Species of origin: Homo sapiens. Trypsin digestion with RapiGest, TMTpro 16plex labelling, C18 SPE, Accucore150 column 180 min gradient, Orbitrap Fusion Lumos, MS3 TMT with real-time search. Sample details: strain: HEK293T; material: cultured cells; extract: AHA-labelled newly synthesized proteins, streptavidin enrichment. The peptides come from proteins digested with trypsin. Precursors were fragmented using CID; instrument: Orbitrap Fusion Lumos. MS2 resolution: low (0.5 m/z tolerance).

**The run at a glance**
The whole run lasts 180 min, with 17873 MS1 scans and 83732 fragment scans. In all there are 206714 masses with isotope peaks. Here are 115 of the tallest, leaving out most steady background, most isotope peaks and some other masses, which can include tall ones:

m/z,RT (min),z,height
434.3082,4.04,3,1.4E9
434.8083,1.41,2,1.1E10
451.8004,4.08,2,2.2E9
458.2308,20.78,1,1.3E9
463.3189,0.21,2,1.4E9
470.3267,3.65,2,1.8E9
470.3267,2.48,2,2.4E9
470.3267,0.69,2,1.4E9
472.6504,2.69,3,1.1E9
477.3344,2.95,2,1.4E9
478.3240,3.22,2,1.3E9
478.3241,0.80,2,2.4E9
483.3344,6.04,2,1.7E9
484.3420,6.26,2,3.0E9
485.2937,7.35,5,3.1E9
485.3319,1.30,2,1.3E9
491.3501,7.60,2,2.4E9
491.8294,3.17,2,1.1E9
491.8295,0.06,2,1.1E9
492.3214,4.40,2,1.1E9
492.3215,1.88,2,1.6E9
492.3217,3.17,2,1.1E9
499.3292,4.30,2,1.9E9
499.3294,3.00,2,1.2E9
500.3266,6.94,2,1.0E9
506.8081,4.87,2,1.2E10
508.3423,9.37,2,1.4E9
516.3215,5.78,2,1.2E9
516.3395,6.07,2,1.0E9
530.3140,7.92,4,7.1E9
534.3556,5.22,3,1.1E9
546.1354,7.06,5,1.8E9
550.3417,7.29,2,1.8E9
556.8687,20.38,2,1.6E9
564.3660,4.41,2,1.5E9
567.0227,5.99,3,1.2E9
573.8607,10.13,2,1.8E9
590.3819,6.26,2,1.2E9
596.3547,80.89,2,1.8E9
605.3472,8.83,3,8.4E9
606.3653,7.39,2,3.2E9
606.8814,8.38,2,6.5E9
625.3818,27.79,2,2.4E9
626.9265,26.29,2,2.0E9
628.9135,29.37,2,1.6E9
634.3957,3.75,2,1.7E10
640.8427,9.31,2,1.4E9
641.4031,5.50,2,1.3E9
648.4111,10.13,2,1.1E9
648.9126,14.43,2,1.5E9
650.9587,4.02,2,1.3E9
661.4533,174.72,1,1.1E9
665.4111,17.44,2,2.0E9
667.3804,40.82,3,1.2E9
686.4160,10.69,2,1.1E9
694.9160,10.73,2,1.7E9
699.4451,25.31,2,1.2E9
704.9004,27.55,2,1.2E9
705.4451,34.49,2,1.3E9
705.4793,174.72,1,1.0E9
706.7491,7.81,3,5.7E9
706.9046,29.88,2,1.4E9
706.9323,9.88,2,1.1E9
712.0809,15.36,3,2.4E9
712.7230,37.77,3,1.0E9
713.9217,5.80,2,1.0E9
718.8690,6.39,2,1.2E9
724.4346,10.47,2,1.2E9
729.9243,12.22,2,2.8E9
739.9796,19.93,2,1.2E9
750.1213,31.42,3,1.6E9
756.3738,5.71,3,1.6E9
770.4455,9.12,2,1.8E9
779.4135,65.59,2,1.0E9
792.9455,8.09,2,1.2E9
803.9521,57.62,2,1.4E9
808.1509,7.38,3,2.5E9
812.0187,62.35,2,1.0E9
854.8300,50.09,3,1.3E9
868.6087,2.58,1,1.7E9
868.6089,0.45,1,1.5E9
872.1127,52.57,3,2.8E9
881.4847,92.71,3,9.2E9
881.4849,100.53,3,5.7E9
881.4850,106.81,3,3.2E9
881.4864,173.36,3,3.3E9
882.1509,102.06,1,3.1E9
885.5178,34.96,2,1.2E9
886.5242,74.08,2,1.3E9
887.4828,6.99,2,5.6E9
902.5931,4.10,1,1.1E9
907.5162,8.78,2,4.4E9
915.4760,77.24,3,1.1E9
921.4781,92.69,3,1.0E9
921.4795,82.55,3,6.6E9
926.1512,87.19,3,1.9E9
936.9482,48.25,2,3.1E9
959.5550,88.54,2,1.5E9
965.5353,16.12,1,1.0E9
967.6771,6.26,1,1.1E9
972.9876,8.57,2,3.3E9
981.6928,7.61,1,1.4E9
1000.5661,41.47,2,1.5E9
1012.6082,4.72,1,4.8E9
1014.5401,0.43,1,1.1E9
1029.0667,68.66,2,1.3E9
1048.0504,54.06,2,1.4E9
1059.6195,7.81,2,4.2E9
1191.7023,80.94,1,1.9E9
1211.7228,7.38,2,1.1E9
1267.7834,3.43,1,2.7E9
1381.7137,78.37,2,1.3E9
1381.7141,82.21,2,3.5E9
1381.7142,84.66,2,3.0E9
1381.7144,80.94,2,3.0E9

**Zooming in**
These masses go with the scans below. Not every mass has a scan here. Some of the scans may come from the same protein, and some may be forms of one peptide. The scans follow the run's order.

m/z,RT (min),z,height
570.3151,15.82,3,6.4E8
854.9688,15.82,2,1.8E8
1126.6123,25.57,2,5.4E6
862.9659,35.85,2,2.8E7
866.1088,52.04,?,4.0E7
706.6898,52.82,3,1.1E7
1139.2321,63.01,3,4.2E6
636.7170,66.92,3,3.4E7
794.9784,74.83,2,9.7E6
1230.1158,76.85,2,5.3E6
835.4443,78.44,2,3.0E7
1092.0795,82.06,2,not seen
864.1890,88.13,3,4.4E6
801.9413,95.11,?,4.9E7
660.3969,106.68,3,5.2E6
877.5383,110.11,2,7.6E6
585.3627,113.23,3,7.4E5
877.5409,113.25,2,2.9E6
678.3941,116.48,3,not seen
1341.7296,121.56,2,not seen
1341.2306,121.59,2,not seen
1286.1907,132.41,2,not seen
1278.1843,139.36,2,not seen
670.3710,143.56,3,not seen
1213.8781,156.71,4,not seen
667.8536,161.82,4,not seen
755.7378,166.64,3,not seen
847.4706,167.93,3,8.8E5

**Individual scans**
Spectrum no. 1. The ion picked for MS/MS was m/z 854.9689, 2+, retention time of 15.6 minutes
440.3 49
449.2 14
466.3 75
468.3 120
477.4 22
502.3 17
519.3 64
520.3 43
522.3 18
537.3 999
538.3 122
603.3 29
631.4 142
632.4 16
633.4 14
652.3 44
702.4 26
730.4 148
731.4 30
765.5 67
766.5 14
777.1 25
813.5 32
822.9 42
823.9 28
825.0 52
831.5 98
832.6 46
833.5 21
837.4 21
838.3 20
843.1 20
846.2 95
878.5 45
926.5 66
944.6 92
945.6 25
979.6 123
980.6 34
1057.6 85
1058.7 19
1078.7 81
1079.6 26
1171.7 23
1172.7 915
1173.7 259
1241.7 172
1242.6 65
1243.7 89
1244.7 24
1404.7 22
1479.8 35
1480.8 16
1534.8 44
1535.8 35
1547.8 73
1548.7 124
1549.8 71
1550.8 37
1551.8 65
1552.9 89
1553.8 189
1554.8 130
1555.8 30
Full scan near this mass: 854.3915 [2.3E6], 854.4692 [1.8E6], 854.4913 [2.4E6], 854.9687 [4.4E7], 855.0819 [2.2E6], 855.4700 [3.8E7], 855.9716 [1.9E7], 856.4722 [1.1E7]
Best hit: [TMTpro]-YYVTIIDAPGHR 99%
Explained peaks:
440.3 a1+
449.2 y4-NH3+
466.3 y4+
468.3 b1+
519.3 y5-H2O+
537.3 y5+
538.3 y5+ iso1
603.3 a2+
631.4 b2+
632.4 b2+ iso1
652.3 y6+
702.4 a3+
730.4 b3+
731.4 b3+ iso1
765.5 y7+
766.5 y7+ iso1
813.5 b4-H2O+
831.5 b4+
832.6 b4+ iso1
846.2 precursor-H2O++
878.5 y8+
926.5 b5-H2O+
944.6 b5+
945.6 b5+ iso1
979.6 y9+
980.6 y9+ iso1
1057.6 b6+
1058.7 b6+ iso1
1078.7 y10+
1079.6 y10+ iso1
1172.7 b7+
1173.7 b7+ iso1
1241.7 y11+
1242.6 y11+ iso1
1243.7 b8+
1244.7 b8+ iso1
1534.8 b11+
1535.8 b11+ iso1

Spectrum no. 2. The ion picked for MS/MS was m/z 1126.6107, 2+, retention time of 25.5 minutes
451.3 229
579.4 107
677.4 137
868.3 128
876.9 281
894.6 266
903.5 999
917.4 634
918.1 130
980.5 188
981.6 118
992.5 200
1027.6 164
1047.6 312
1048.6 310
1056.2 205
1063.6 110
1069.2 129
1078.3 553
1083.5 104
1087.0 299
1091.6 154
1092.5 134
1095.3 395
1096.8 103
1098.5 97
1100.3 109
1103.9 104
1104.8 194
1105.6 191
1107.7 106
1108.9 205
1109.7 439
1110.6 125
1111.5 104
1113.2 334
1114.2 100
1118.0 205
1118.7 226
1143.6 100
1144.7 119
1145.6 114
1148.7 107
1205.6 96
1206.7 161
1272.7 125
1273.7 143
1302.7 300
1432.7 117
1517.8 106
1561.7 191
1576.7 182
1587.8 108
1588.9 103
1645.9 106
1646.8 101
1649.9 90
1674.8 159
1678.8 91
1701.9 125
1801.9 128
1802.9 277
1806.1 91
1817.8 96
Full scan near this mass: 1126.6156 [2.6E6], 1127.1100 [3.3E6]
Best hit: [TMTpro]-MATQ[Deamidated]ASTLYSNNITK[TMTpro] 25%
Explained peaks:
451.3 y1+
980.5 y6+
981.6 y6+ iso1
1091.6 b8-H2O+
1092.5 b8-H2O+ iso1
1109.7 b8+
1110.6 b8+ iso1
1143.6 y7+
1272.7 b9+
1587.8 b12+
1588.9 b12+ iso1
1801.9 b14+

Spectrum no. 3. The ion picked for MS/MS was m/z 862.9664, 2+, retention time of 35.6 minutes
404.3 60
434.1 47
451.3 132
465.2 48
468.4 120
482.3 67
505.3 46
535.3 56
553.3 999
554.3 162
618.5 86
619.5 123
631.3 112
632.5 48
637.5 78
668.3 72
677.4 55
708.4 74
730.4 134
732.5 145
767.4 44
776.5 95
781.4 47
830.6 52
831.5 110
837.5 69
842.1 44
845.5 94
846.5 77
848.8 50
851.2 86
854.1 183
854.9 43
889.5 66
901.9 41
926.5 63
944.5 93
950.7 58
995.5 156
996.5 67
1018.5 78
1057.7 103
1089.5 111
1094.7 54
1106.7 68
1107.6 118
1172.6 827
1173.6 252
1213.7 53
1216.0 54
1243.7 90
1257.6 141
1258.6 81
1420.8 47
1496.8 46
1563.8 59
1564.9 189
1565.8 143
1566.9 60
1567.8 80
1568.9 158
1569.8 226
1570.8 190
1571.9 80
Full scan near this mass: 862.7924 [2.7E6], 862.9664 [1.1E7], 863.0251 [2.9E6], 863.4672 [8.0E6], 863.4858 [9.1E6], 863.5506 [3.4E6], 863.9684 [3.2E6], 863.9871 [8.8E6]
Best hit: [TMTpro]-YYVTIIDAPGH[Oxidation]R 40%; else [TMTpro]-YYVTIIDAP[Oxidation]GHR 30%
Explained peaks for the first candidate:
465.2 y4-NH3+
468.4 b1+
482.3 y4+
535.3 y5-H2O+
553.3 y5+
554.3 y5+ iso1
631.3 b2+
632.5 b2+ iso1
668.3 y6+
730.4 b3+
781.4 y7+
831.5 b4+
854.1 precursor-H2O++
926.5 b5-H2O+
944.5 b5+
995.5 y9+
996.5 y9+ iso1
1057.7 b6+
1094.7 y10+
1172.6 b7+
1173.6 b7+ iso1
1243.7 b8+
1257.6 y11+
1258.6 y11+ iso1

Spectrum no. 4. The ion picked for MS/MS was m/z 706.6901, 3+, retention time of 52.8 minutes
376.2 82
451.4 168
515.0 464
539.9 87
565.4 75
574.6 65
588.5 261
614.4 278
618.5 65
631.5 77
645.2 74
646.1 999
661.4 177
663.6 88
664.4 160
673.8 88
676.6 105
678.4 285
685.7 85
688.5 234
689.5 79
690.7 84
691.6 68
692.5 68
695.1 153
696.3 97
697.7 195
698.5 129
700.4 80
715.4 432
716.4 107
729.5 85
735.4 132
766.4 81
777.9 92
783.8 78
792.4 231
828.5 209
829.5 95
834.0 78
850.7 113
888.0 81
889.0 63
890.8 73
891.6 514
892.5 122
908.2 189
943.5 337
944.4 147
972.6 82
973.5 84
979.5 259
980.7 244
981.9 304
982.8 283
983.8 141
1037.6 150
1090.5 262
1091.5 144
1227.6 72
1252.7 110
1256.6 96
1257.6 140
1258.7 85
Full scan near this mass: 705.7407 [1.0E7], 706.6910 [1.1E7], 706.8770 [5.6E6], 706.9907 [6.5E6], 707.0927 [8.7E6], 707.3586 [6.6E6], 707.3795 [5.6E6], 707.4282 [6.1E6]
Best hit: [TMTpro]-INEMVHFDLPGQEER 99%
Explained peaks:
515.0 b6++
588.5 b7++
614.4 y10++
618.5 y5+
646.1 b8++
661.4 b3+
715.4 y6+
716.4 y6+ iso1
729.5 y12++
792.4 b4+
828.5 y7+
829.5 y7+ iso1
891.6 b5+
892.5 b5+ iso1
908.2 b13++
943.5 y8+
944.4 y8+ iso1
972.6 b14++
1090.5 y9+
1091.5 y9+ iso1
1227.6 y10+

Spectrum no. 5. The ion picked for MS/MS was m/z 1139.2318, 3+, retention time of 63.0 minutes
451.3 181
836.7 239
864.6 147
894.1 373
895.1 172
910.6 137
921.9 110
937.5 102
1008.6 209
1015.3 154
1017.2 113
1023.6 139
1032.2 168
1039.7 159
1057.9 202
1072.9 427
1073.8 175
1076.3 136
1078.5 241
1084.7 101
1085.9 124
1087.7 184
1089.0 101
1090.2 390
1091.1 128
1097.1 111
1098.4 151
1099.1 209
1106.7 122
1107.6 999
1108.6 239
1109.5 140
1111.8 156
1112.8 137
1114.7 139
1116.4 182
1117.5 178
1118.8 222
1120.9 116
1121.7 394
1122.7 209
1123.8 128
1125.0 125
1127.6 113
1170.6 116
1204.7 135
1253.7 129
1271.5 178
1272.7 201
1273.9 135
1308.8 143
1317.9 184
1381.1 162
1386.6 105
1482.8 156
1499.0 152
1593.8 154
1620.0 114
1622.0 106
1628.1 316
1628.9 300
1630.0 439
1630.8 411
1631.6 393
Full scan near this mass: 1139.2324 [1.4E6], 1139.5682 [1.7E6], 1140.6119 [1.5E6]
Best hit: [TMTpro]-DIANYNK[TMTpro]EDDIEDTMEESGWK[TMTpro] at M+1 45%; else [TMTpro]-DIAN[Deamidated]YNK[TMTpro]EDDIEDTMEESGWK[TMTpro] 25%; else [TMTpro]-DIANYN[Deamidated]K[TMTpro]EDDIEDTMEESGWK[TMTpro] 20%
Explained peaks for the first candidate:
451.3 y1+
836.7 b9++
894.1 b10++
910.6 y5+
1015.3 b12++
1039.7 y6+
1072.9 b13++
1170.6 y7+
1271.5 y8+
1308.8 b17-H2O++
1317.9 b17++
1386.6 y9+
1482.8 b20++
1628.9 y11+

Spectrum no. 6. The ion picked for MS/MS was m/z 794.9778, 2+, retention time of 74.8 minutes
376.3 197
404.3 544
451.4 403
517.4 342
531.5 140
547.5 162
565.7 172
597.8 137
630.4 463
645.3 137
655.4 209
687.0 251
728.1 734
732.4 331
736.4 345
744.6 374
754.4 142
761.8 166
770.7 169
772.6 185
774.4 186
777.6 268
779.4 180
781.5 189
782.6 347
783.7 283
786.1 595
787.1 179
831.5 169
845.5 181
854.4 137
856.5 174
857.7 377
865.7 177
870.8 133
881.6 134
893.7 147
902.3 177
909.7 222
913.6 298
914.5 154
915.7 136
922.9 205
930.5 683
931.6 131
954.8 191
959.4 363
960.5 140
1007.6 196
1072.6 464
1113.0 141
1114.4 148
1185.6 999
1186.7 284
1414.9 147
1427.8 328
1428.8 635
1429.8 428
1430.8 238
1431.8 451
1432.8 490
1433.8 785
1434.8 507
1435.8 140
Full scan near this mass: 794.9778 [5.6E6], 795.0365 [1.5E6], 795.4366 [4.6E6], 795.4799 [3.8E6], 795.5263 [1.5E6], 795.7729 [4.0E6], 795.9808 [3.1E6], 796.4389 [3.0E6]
Best hit: [TMTpro]-VLLNIGQQMLR 99%
Explained peaks:
376.3 a1+
404.3 b1+
517.4 b2+
630.4 b3+
732.4 y6+
744.6 b4+
786.1 precursor-H2O++
845.5 y7+
857.7 b5+
959.4 y8+
960.5 y8+ iso1
1072.6 y9+
1185.6 y10+
1186.7 y10+ iso1
1414.9 b10+

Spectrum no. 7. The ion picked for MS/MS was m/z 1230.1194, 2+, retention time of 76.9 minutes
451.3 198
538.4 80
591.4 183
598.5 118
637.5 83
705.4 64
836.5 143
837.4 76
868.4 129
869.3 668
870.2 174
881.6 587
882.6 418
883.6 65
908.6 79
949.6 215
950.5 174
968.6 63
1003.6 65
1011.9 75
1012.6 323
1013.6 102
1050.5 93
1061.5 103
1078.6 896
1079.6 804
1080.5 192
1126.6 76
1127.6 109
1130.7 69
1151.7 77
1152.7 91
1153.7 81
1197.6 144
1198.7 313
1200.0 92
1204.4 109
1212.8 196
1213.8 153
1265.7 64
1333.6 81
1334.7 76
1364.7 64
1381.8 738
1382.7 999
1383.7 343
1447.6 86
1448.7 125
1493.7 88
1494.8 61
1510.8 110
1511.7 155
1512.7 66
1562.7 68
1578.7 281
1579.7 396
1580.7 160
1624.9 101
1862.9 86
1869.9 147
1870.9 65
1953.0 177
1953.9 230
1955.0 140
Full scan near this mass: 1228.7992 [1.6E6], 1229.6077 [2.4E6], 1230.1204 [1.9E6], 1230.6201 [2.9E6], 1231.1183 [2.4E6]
Best hit: [TMTpro]-NGDNMLEPSANMPWFK[TMTpro] 99%
Explained peaks:
451.3 y1+
591.4 b3+
598.5 y2+
705.4 b4+
836.5 b5+
837.4 b5+ iso1
881.6 y4+
882.6 y4+ iso1
949.6 b6+
1012.6 y5+
1013.6 y5+ iso1
1050.5 a7+
1061.5 b7-NH3+
1078.6 b7+
1126.6 y6+
1197.6 y7+
1333.6 b10+
1334.7 b10+ iso1
1364.7 y9-NH3+
1381.8 y9+
1447.6 b11+
1493.7 y10-NH3+
1494.8 y10-NH3+ iso1
1510.8 y10+
1578.7 b12+

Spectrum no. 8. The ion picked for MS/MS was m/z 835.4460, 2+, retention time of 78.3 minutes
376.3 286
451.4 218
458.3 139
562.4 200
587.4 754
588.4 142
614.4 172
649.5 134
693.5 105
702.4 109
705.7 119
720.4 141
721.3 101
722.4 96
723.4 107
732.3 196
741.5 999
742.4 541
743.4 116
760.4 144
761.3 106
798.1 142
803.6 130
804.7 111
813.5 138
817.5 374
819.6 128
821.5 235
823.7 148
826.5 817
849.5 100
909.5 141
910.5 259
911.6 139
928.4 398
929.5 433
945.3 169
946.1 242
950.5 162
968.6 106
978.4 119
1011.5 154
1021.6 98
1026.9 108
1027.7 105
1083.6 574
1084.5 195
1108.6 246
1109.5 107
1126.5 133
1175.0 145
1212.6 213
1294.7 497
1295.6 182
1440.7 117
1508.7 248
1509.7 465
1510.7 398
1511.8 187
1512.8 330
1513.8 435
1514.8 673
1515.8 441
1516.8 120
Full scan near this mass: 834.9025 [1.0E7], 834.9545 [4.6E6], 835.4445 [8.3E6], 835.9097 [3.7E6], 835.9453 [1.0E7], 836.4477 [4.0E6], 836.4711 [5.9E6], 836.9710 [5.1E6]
Best hit: [TMTpro]-AWSATFDELIGR 99%
Explained peaks:
376.3 b1+
458.3 y4+
562.4 b2+
587.4 y5+
588.4 y5+ iso1
649.5 b3+
702.4 y6+ or b4-H2O+
720.4 b4+
821.5 b5+
826.5 precursor-H2O++
849.5 y7+
950.5 y8+
968.6 b6+
1021.6 y9+
1083.6 b7+
1084.5 b7+ iso1
1108.6 y10+
1109.5 y10+ iso1
1212.6 b8+
1294.7 y11+
1295.6 y11+ iso1

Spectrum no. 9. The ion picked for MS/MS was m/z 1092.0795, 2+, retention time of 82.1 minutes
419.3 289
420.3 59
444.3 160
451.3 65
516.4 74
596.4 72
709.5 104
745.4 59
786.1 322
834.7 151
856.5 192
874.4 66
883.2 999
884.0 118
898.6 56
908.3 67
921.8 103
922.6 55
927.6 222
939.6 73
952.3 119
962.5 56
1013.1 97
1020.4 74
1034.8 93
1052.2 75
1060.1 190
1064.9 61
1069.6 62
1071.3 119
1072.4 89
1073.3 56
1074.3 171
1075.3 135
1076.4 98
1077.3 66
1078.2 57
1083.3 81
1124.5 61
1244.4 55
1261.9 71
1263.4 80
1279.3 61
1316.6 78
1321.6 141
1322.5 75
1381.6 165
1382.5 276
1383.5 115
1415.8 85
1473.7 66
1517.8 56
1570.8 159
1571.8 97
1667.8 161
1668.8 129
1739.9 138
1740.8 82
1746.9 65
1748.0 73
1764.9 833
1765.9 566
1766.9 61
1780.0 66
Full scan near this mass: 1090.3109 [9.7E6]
Best hit: [TMTpro]-NPPPPINFQEWDGLVR 99%
Explained peaks:
419.3 b1+
420.3 b1+ iso1
444.3 y4+
516.4 b2+
596.4 b3-NH3+
745.4 y6+
786.1 y13++
834.7 y14++
856.5 y7-H2O+
874.4 y7+
883.2 y15++
1083.3 precursor-H2O++
1473.7 y12+
1570.8 y13+
1571.8 y13+ iso1
1667.8 y14+
1668.8 y14+ iso1
1739.9 b12+
1740.8 b12+ iso1
1746.9 y15-H2O+
1764.9 y15+
1765.9 y15+ iso1
1780.0 b13-NH3+

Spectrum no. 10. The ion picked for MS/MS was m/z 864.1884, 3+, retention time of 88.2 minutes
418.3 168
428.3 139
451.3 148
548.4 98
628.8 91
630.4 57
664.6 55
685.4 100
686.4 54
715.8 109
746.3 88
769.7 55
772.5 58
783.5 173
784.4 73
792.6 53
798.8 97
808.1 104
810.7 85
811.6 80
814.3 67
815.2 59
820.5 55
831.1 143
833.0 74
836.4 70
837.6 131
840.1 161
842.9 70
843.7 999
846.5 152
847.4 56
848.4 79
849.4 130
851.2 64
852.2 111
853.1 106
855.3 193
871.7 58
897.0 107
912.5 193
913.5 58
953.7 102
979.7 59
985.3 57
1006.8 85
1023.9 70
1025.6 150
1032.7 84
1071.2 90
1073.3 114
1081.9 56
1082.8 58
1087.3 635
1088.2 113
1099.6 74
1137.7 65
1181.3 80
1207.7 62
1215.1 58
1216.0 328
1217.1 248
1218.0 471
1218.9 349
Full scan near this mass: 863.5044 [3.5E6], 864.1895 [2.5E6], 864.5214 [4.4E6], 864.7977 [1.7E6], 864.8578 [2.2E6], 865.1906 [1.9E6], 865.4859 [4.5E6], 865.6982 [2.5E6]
Best hit: [TMTpro]-LPLQDVYK[TMTpro]IGGIGTVPVGR 99%
Explained peaks:
418.3 b1+
428.3 y4+
685.4 y7+
686.4 y7+ iso1
783.5 b8++
831.1 b9-H2O++
840.1 b9++
871.7 b5+
897.0 b11++
912.5 y10+
913.5 y10+ iso1
953.7 b12++ or b6-NH3+
1025.6 y11+
1032.7 b14++
1073.3 b15-H2O++
1087.3 y18++

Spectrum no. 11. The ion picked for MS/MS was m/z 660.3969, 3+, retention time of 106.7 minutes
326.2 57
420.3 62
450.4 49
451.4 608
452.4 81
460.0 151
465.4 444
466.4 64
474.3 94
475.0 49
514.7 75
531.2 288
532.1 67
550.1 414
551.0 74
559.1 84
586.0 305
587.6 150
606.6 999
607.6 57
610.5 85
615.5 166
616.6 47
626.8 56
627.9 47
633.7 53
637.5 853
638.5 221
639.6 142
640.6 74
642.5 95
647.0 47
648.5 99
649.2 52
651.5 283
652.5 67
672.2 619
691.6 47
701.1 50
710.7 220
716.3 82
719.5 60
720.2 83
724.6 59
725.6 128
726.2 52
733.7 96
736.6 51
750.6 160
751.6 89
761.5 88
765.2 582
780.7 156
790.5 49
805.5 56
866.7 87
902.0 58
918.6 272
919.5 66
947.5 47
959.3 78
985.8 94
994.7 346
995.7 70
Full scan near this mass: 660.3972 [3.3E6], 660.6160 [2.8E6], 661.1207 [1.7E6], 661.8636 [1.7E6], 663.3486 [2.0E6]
Best hit: [TMTpro]-DIGTNLPTLLWK[TMTpro] 99%
Explained peaks:
420.3 b1+
451.4 y1+
452.4 y1+ iso1
460.0 b6++
550.1 b8-H2O++
559.1 b8++
606.6 b9-H2O++
615.5 b9++
637.5 y2+
638.5 y2+ iso1
672.2 b10++
691.6 b4+
750.6 y3+
751.6 y3+ iso1
765.2 b11++
780.7 y11++
805.5 b5+
918.6 b6+
919.5 b6+ iso1

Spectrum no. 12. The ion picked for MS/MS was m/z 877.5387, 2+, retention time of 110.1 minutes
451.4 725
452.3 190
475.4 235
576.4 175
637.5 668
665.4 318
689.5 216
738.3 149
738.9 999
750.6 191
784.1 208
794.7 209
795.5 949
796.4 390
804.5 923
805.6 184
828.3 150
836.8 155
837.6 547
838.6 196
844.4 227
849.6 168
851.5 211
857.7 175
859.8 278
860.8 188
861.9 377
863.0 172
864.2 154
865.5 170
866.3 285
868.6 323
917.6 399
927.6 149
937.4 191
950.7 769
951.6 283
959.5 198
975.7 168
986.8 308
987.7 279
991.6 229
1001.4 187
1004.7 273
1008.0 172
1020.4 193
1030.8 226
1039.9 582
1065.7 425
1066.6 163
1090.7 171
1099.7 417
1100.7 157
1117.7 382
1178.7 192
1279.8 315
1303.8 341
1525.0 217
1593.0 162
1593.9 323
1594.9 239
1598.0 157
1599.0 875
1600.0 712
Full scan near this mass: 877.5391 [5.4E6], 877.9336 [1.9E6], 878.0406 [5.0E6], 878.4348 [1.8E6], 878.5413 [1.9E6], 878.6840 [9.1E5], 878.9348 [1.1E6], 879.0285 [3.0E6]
Best hit: [TMTpro]-GITIDISLWK[TMTpro] 99%
Explained peaks:
451.4 y1+
452.3 y1+ iso1
475.4 b2+
576.4 b3+
637.5 y2+
689.5 b4+
750.6 y3+
804.5 b5+
805.6 b5+ iso1
837.6 y4+
838.6 y4+ iso1
868.6 precursor-H2O++
917.6 b6+
950.7 y5+
951.6 y5+ iso1
1004.7 b7+
1065.7 y6+
1066.6 y6+ iso1
1099.7 b8-H2O+
1100.7 b8-H2O+ iso1
1117.7 b8+
1178.7 y7+
1279.8 y8+
1303.8 b9+

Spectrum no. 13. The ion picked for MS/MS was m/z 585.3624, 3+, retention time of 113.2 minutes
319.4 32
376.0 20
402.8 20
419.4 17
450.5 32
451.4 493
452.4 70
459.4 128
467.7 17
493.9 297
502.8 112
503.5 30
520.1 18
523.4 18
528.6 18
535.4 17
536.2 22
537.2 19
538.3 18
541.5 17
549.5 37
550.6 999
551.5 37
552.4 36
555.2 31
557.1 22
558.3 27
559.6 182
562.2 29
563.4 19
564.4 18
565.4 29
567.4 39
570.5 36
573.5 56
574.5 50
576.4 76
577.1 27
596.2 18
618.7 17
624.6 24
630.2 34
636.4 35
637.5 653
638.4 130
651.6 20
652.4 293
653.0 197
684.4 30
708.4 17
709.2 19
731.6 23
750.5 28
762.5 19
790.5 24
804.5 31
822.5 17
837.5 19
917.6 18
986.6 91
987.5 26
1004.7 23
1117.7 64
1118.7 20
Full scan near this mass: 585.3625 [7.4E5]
Same neutral mass as scan 12, in a different charge state, but 3 min later. Shared peaks include scan 12's b3+, b5+, b7+, b8+, y1+, y2+ and y3+.
Best hit: [TMTpro]-GITIDISLWK[TMTpro] 99%
Explained peaks:
319.4 y2++
402.8 b5++
451.4 y1+
452.4 y1+ iso1
459.4 b6++
493.9 b7-H2O++
502.8 b7++
550.6 b8-H2O++
558.3 b3-H2O+
559.6 b8++
576.4 b3+
637.5 y2+
638.4 y2+ iso1
652.4 b9++
750.5 y3+
804.5 b5+
986.6 b7-H2O+
987.5 b7-H2O+ iso1
1004.7 b7+
1117.7 b8+
1118.7 b8+ iso1

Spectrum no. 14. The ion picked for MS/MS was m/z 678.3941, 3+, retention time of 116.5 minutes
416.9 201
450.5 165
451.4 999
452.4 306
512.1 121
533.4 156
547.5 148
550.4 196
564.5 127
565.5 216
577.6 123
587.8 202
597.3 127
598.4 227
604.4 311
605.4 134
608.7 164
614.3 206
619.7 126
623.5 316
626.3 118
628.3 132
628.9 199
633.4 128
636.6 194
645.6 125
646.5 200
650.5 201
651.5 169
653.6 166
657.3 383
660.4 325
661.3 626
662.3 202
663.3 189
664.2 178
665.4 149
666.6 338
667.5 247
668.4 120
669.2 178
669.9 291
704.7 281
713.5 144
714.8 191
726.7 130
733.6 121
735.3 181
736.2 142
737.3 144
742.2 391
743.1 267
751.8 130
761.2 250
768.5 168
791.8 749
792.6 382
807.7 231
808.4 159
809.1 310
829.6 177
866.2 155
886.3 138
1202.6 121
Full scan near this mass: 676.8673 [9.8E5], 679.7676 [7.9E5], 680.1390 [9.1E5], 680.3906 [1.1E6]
Best hit: no confident match

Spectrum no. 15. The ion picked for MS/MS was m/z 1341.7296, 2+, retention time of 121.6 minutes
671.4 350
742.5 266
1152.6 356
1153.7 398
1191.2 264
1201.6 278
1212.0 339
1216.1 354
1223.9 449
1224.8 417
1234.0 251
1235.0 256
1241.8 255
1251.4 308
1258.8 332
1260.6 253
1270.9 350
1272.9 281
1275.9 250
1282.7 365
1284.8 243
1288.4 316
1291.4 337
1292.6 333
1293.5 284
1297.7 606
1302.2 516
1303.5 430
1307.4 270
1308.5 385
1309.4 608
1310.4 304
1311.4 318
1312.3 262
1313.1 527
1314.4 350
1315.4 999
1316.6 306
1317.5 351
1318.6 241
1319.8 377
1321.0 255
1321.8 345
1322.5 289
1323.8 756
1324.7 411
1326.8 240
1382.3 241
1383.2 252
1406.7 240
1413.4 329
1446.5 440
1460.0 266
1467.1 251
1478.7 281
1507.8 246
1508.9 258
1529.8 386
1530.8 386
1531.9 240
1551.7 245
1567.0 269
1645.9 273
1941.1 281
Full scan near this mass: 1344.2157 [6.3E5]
Best hit: [TMTpro]-VTIAQGYDALSSMANIAGYK[TMTpro] at M+1 65%; else [TMTpro]-VTIAQGYDALSSMAN[Deamidated]IAGYK[TMTpro] 10%
Explained peaks for the first candidate:
671.4 y3+
742.5 y4+
1152.6 b8+
1153.7 y8-H2O+
1241.8 y9-NH3+
1258.8 y9+
1406.7 b11-NH3+
1529.8 y12+
1530.8 y12+ iso1

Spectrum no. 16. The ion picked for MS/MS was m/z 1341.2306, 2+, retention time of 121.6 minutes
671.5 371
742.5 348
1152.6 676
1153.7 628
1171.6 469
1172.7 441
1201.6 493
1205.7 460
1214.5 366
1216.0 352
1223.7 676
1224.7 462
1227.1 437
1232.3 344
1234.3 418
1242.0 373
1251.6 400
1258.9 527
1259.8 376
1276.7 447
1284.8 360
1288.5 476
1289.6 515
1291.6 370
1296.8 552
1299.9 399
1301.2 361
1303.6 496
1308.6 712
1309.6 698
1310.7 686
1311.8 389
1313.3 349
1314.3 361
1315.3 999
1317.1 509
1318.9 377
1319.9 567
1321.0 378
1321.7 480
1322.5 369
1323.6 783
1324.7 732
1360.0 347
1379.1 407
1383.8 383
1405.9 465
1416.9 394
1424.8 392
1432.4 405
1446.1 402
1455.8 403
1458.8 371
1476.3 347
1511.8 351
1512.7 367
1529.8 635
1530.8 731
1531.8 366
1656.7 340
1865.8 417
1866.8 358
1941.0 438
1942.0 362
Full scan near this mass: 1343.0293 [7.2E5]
Best hit: [TMTpro]-VTIAQGYDALSSMANIAGYK[TMTpro] 90%
Explained peaks:
671.5 y3+
742.5 y4+
1152.6 b8+
1171.6 y8+
1205.7 b9-H2O+
1223.7 b9+
1224.7 b9+ iso1
1458.8 y11+
1529.8 y12+
1530.8 y12+ iso1

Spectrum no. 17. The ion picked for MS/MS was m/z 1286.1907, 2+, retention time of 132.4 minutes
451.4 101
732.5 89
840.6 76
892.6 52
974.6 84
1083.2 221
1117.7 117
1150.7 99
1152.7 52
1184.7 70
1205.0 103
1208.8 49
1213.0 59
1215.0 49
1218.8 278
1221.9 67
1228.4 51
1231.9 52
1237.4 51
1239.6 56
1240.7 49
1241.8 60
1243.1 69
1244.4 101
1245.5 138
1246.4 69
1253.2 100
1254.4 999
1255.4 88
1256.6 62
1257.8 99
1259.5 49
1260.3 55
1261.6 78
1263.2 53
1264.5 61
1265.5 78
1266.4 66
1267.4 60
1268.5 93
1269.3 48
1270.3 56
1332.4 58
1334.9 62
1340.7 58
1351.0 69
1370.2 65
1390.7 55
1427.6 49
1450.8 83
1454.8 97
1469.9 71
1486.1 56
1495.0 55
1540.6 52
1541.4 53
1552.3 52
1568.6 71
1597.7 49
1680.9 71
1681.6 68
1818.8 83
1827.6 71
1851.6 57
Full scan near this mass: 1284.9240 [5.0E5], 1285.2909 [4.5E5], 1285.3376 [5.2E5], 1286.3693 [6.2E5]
Best hit: [TMTpro]-IAQDLEM[Oxidation]YGINYFEIK[TMTpro] 90%
Explained peaks:
451.4 y1+
732.5 b4+
840.6 y4+
974.6 b6+
1117.7 y6+
1450.8 y9+
1454.8 b10+
1597.7 y10+

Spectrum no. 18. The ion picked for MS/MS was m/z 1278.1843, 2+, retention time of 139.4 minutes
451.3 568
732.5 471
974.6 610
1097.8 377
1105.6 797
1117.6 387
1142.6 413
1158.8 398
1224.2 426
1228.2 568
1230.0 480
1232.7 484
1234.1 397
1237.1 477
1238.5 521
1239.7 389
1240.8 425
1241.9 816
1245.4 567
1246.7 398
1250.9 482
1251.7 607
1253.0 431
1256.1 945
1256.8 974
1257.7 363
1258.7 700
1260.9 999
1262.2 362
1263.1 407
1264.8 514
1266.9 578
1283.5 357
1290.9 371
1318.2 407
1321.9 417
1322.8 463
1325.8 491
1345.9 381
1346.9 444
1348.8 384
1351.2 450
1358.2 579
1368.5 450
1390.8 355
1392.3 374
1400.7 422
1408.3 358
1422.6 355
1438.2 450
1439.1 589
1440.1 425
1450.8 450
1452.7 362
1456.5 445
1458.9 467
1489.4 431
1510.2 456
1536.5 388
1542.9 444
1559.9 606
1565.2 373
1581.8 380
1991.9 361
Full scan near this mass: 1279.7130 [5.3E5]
Compared with scan 17, the neutral mass is about 16.01 Da lighter. The peaks in common include scan 17's b4+, b6+, y1+, y6+ and y9+. Shifted by that mass: that scan's y10+ to 1581.8.
Best hit: [TMTpro]-IAQDLEMYGINYFEIK[TMTpro] 90%
Explained peaks:
451.3 y1+
732.5 b4+
974.6 b6+
1105.6 b7+
1117.6 y6+
1325.8 b9+
1450.8 y9+
1581.8 y10+
1991.9 b14+

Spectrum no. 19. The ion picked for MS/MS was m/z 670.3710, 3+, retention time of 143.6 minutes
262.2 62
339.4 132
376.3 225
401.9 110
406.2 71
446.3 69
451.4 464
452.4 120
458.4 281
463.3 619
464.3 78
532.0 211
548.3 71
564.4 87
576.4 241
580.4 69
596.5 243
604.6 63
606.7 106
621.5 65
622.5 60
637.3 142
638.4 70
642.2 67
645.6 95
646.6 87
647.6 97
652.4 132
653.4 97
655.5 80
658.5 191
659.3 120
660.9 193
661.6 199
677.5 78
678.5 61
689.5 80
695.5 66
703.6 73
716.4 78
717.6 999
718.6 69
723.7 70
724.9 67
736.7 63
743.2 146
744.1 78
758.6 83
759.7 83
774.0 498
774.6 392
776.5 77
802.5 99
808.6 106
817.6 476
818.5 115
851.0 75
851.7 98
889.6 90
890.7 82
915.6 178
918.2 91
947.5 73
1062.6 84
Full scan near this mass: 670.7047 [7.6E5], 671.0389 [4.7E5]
Best hit: [TMTpro]-QIQQLFEEILSNSR 99%
Explained peaks:
262.2 y2+
376.3 y3+
446.3 y4-NH3+
463.3 y4+
464.3 y4+ iso1
532.0 b6++
576.4 y5+
596.5 b7++
604.6 y10++
660.9 b8++
689.5 y6+
717.6 b9++
774.0 b10++
802.5 b4+
808.6 b11-H2O++
817.6 b11++
915.6 b5+
918.2 b13++
947.5 y8+
1062.6 b6+

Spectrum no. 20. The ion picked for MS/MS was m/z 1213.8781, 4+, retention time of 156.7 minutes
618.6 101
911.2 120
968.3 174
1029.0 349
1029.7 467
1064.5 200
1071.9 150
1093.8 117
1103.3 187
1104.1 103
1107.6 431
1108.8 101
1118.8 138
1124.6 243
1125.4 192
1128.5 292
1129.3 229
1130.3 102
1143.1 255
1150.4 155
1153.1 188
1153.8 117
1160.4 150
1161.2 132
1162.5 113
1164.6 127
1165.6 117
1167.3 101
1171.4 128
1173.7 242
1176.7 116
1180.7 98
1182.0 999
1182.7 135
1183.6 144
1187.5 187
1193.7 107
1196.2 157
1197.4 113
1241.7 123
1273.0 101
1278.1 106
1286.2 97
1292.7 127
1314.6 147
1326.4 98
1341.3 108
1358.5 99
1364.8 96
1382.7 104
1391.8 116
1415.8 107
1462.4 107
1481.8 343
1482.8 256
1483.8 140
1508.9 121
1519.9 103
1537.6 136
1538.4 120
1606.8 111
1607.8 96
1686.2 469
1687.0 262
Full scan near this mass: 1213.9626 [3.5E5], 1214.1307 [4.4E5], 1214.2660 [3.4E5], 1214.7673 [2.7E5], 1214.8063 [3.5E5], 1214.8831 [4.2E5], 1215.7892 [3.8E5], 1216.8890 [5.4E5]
Best hit: [TMTpro]-IGYNPDTVAFVPISGWNGDNMLEPSANMPWFK[TMTpro]GWK[TMTpro] at M+1 55%; else [TMTpro]-IGYNPDTVAFVPISGWN[Deamidated]GDNMLEPSANMPWFK[TMTpro]GWK[TMTpro] 25%
Explained peaks for the first candidate:
1029.0 y12++
1124.6 y24+++
1150.4 y14++
1164.6 b8+
1165.6 b8+ iso1
1364.8 b10-H2O+
1382.7 b10+
1415.8 y19++
1481.8 b11+
1482.8 b11+ iso1
1508.9 y20++
1537.6 y21++
1686.2 y24++

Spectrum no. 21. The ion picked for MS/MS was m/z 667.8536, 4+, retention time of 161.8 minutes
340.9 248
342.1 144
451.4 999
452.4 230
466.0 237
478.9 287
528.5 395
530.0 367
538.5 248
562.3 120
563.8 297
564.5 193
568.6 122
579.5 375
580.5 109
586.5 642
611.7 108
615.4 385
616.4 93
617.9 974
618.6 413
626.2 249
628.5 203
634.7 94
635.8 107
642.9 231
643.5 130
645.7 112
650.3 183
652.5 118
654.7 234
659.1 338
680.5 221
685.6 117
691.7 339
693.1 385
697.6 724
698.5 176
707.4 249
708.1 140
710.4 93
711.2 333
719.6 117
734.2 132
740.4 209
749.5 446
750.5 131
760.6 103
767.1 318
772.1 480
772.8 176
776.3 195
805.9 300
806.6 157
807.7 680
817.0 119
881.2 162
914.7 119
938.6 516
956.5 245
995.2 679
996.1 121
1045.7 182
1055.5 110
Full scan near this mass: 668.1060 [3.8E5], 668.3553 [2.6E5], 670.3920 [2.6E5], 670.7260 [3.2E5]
Best hit: [TMTpro]-FYPEDVAEELIQDITQK[TMTpro] with a sodium ion in place of a proton (+21.982 Da); the site is not settled 90%
Explained peaks:
340.9 y3++
451.4 y1+
466.0 y5++
530.0 y6++
579.5 y2+
580.5 y2+ iso1
586.5 y7++
615.4 b2+
616.4 b2+ iso1
628.5 b8++
642.9 y8++
680.5 y3+
693.1 b9++
707.4 y9++
749.5 b10++
772.1 y10++
805.9 b11++
807.7 y11++
914.7 y13++
938.6 b13++
956.5 b5+
995.2 b14++
1045.7 b15++
1055.5 b6+

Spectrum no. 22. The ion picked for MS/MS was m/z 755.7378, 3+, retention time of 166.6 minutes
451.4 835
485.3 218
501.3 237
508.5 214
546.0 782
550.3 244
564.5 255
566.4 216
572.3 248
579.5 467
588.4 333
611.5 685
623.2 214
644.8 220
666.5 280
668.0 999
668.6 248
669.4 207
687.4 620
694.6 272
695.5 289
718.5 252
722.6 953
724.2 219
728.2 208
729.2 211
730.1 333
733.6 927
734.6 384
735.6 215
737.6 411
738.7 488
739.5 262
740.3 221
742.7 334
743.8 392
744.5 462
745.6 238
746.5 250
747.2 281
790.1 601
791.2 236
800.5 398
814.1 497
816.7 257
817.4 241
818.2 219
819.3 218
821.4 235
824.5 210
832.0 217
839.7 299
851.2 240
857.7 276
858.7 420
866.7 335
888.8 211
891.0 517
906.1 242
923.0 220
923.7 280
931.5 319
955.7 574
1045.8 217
Best hit: [TMTpro]-TAQLTSLAMLMLDSFYR 90%
Explained peaks:
485.3 y3+
546.0 b8++
572.3 y4+
588.4 y9++
611.5 b9++
668.0 b10++
687.4 y5+
718.5 b4+
733.6 b11++
790.1 b12++
800.5 y6+
891.0 b14++
931.5 y7+

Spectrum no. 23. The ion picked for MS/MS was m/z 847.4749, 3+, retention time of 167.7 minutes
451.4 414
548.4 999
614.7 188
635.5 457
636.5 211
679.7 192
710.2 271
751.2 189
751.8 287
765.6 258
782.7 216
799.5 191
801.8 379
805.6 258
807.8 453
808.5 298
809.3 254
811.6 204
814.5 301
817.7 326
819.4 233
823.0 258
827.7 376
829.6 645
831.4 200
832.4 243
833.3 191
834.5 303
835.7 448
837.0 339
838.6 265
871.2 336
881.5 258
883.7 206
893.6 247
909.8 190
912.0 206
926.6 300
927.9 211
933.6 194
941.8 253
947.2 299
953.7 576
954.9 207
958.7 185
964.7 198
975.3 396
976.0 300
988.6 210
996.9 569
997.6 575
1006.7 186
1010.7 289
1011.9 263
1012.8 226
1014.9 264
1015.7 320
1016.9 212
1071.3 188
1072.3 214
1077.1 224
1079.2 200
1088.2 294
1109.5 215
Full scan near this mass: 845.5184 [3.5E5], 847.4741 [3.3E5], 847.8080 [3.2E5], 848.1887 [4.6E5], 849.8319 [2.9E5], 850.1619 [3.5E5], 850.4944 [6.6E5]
Best hit: [TMTpro]-GFIFNLINDYISGFSPK[TMTpro] 75%
Explained peaks:
451.4 y1+
548.4 y2+
635.5 y3+
636.5 y3+ iso1
829.6 y12++
871.2 b13-H2O++
926.6 y6+
953.7 b14++

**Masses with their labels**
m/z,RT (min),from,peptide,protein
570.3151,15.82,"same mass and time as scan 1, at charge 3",[TMTpro]-YYVTIIDAPGHR,EEF1A1 (or a close relative)
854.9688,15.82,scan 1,[TMTpro]-YYVTIIDAPGHR,EEF1A1 (or a close relative)
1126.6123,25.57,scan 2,[TMTpro]-MATQ[Deamidated]ASTLYSNNITK[TMTpro] (only a guess),"NNT, if the peptide is right"
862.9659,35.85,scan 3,[TMTpro]-YYVTIIDAPGH[Oxidation]R (only a guess),"EEF1A1 (or a close relative), if the peptide is right"
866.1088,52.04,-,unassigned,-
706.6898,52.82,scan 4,[TMTpro]-INEMVHFDLPGQEER,ATAD3A
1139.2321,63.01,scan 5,[TMTpro]-DIANYNK[TMTpro]EDDIEDTMEESGWK[TMTpro] at M+1 (uncertain),TM9SF4
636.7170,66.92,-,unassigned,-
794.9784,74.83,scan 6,[TMTpro]-VLLNIGQQMLR,SLC7A1
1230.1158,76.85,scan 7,[TMTpro]-NGDNMLEPSANMPWFK[TMTpro],EEF1A1 (or a close relative)
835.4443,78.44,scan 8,[TMTpro]-AWSATFDELIGR,SLC7A1
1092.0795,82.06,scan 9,[TMTpro]-NPPPPINFQEWDGLVR,DIMT1
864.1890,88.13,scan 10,[TMTpro]-LPLQDVYK[TMTpro]IGGIGTVPVGR,EEF1A1 (or a close relative)
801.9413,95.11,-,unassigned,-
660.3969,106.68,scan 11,[TMTpro]-DIGTNLPTLLWK[TMTpro],CDKAL1
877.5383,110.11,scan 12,[TMTpro]-GITIDISLWK[TMTpro],EEF1A1 (or a close relative)
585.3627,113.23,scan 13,[TMTpro]-GITIDISLWK[TMTpro],EEF1A1 (or a close relative)
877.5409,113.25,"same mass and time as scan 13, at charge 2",[TMTpro]-GITIDISLWK[TMTpro],EEF1A1 (or a close relative)
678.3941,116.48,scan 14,unassigned,-
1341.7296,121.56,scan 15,[TMTpro]-VTIAQGYDALSSMANIAGYK[TMTpro] at M+1 (uncertain),"NNT, if the peptide is right"
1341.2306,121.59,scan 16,[TMTpro]-VTIAQGYDALSSMANIAGYK[TMTpro],NNT
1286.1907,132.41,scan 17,[TMTpro]-IAQDLEM[Oxidation]YGINYFEIK[TMTpro],EZR
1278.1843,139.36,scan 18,[TMTpro]-IAQDLEMYGINYFEIK[TMTpro],EZR
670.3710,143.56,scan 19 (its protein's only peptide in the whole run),[TMTpro]-QIQQLFEEILSNSR,FBXO33 (rests on one peptide)
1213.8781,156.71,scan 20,[TMTpro]-IGYNPDTVAFVPISGWNGDNMLEPSANMPWFK[TMTpro]GWK[TMTpro] at M+1 (uncertain),"EEF1A1 (or a close relative), if the peptide is right"
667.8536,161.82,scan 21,"[TMTpro]-FYPEDVAEELIQDITQK[TMTpro], carrying a sodium ion in place of a proton (+21.982 Da) at an undetermined site",EZR
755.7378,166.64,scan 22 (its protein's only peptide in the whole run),[TMTpro]-TAQLTSLAMLMLDSFYR,MTM1 (rests on one peptide)
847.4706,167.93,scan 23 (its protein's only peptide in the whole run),[TMTpro]-GFIFNLINDYISGFSPK[TMTpro] (uncertain),"DOCK11, if the peptide is right (rests on one peptide)"

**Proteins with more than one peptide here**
- Scans 1, 7, 10, 12 and 13: 4 peptides of Elongation factor 1-alpha 1 (EEF1A1, P68104). These scans cover residues 70-79, 85-96, 197-212 and 248-266 of its 462 residues. Each could also come from a close relative. Scans 3 and 20 may belong here too.
- Scans 6 and 8: 2 peptides of High affinity cationic amino acid transporter 1 (SLC7A1, P30825). These scans cover residues 5-15 and 131-142 of its 629 residues.
- Scans 17, 18 and 21: 2 peptides of Ezrin (EZR, P15311). These scans cover residues 84-100 and 194-209 of its 586 residues.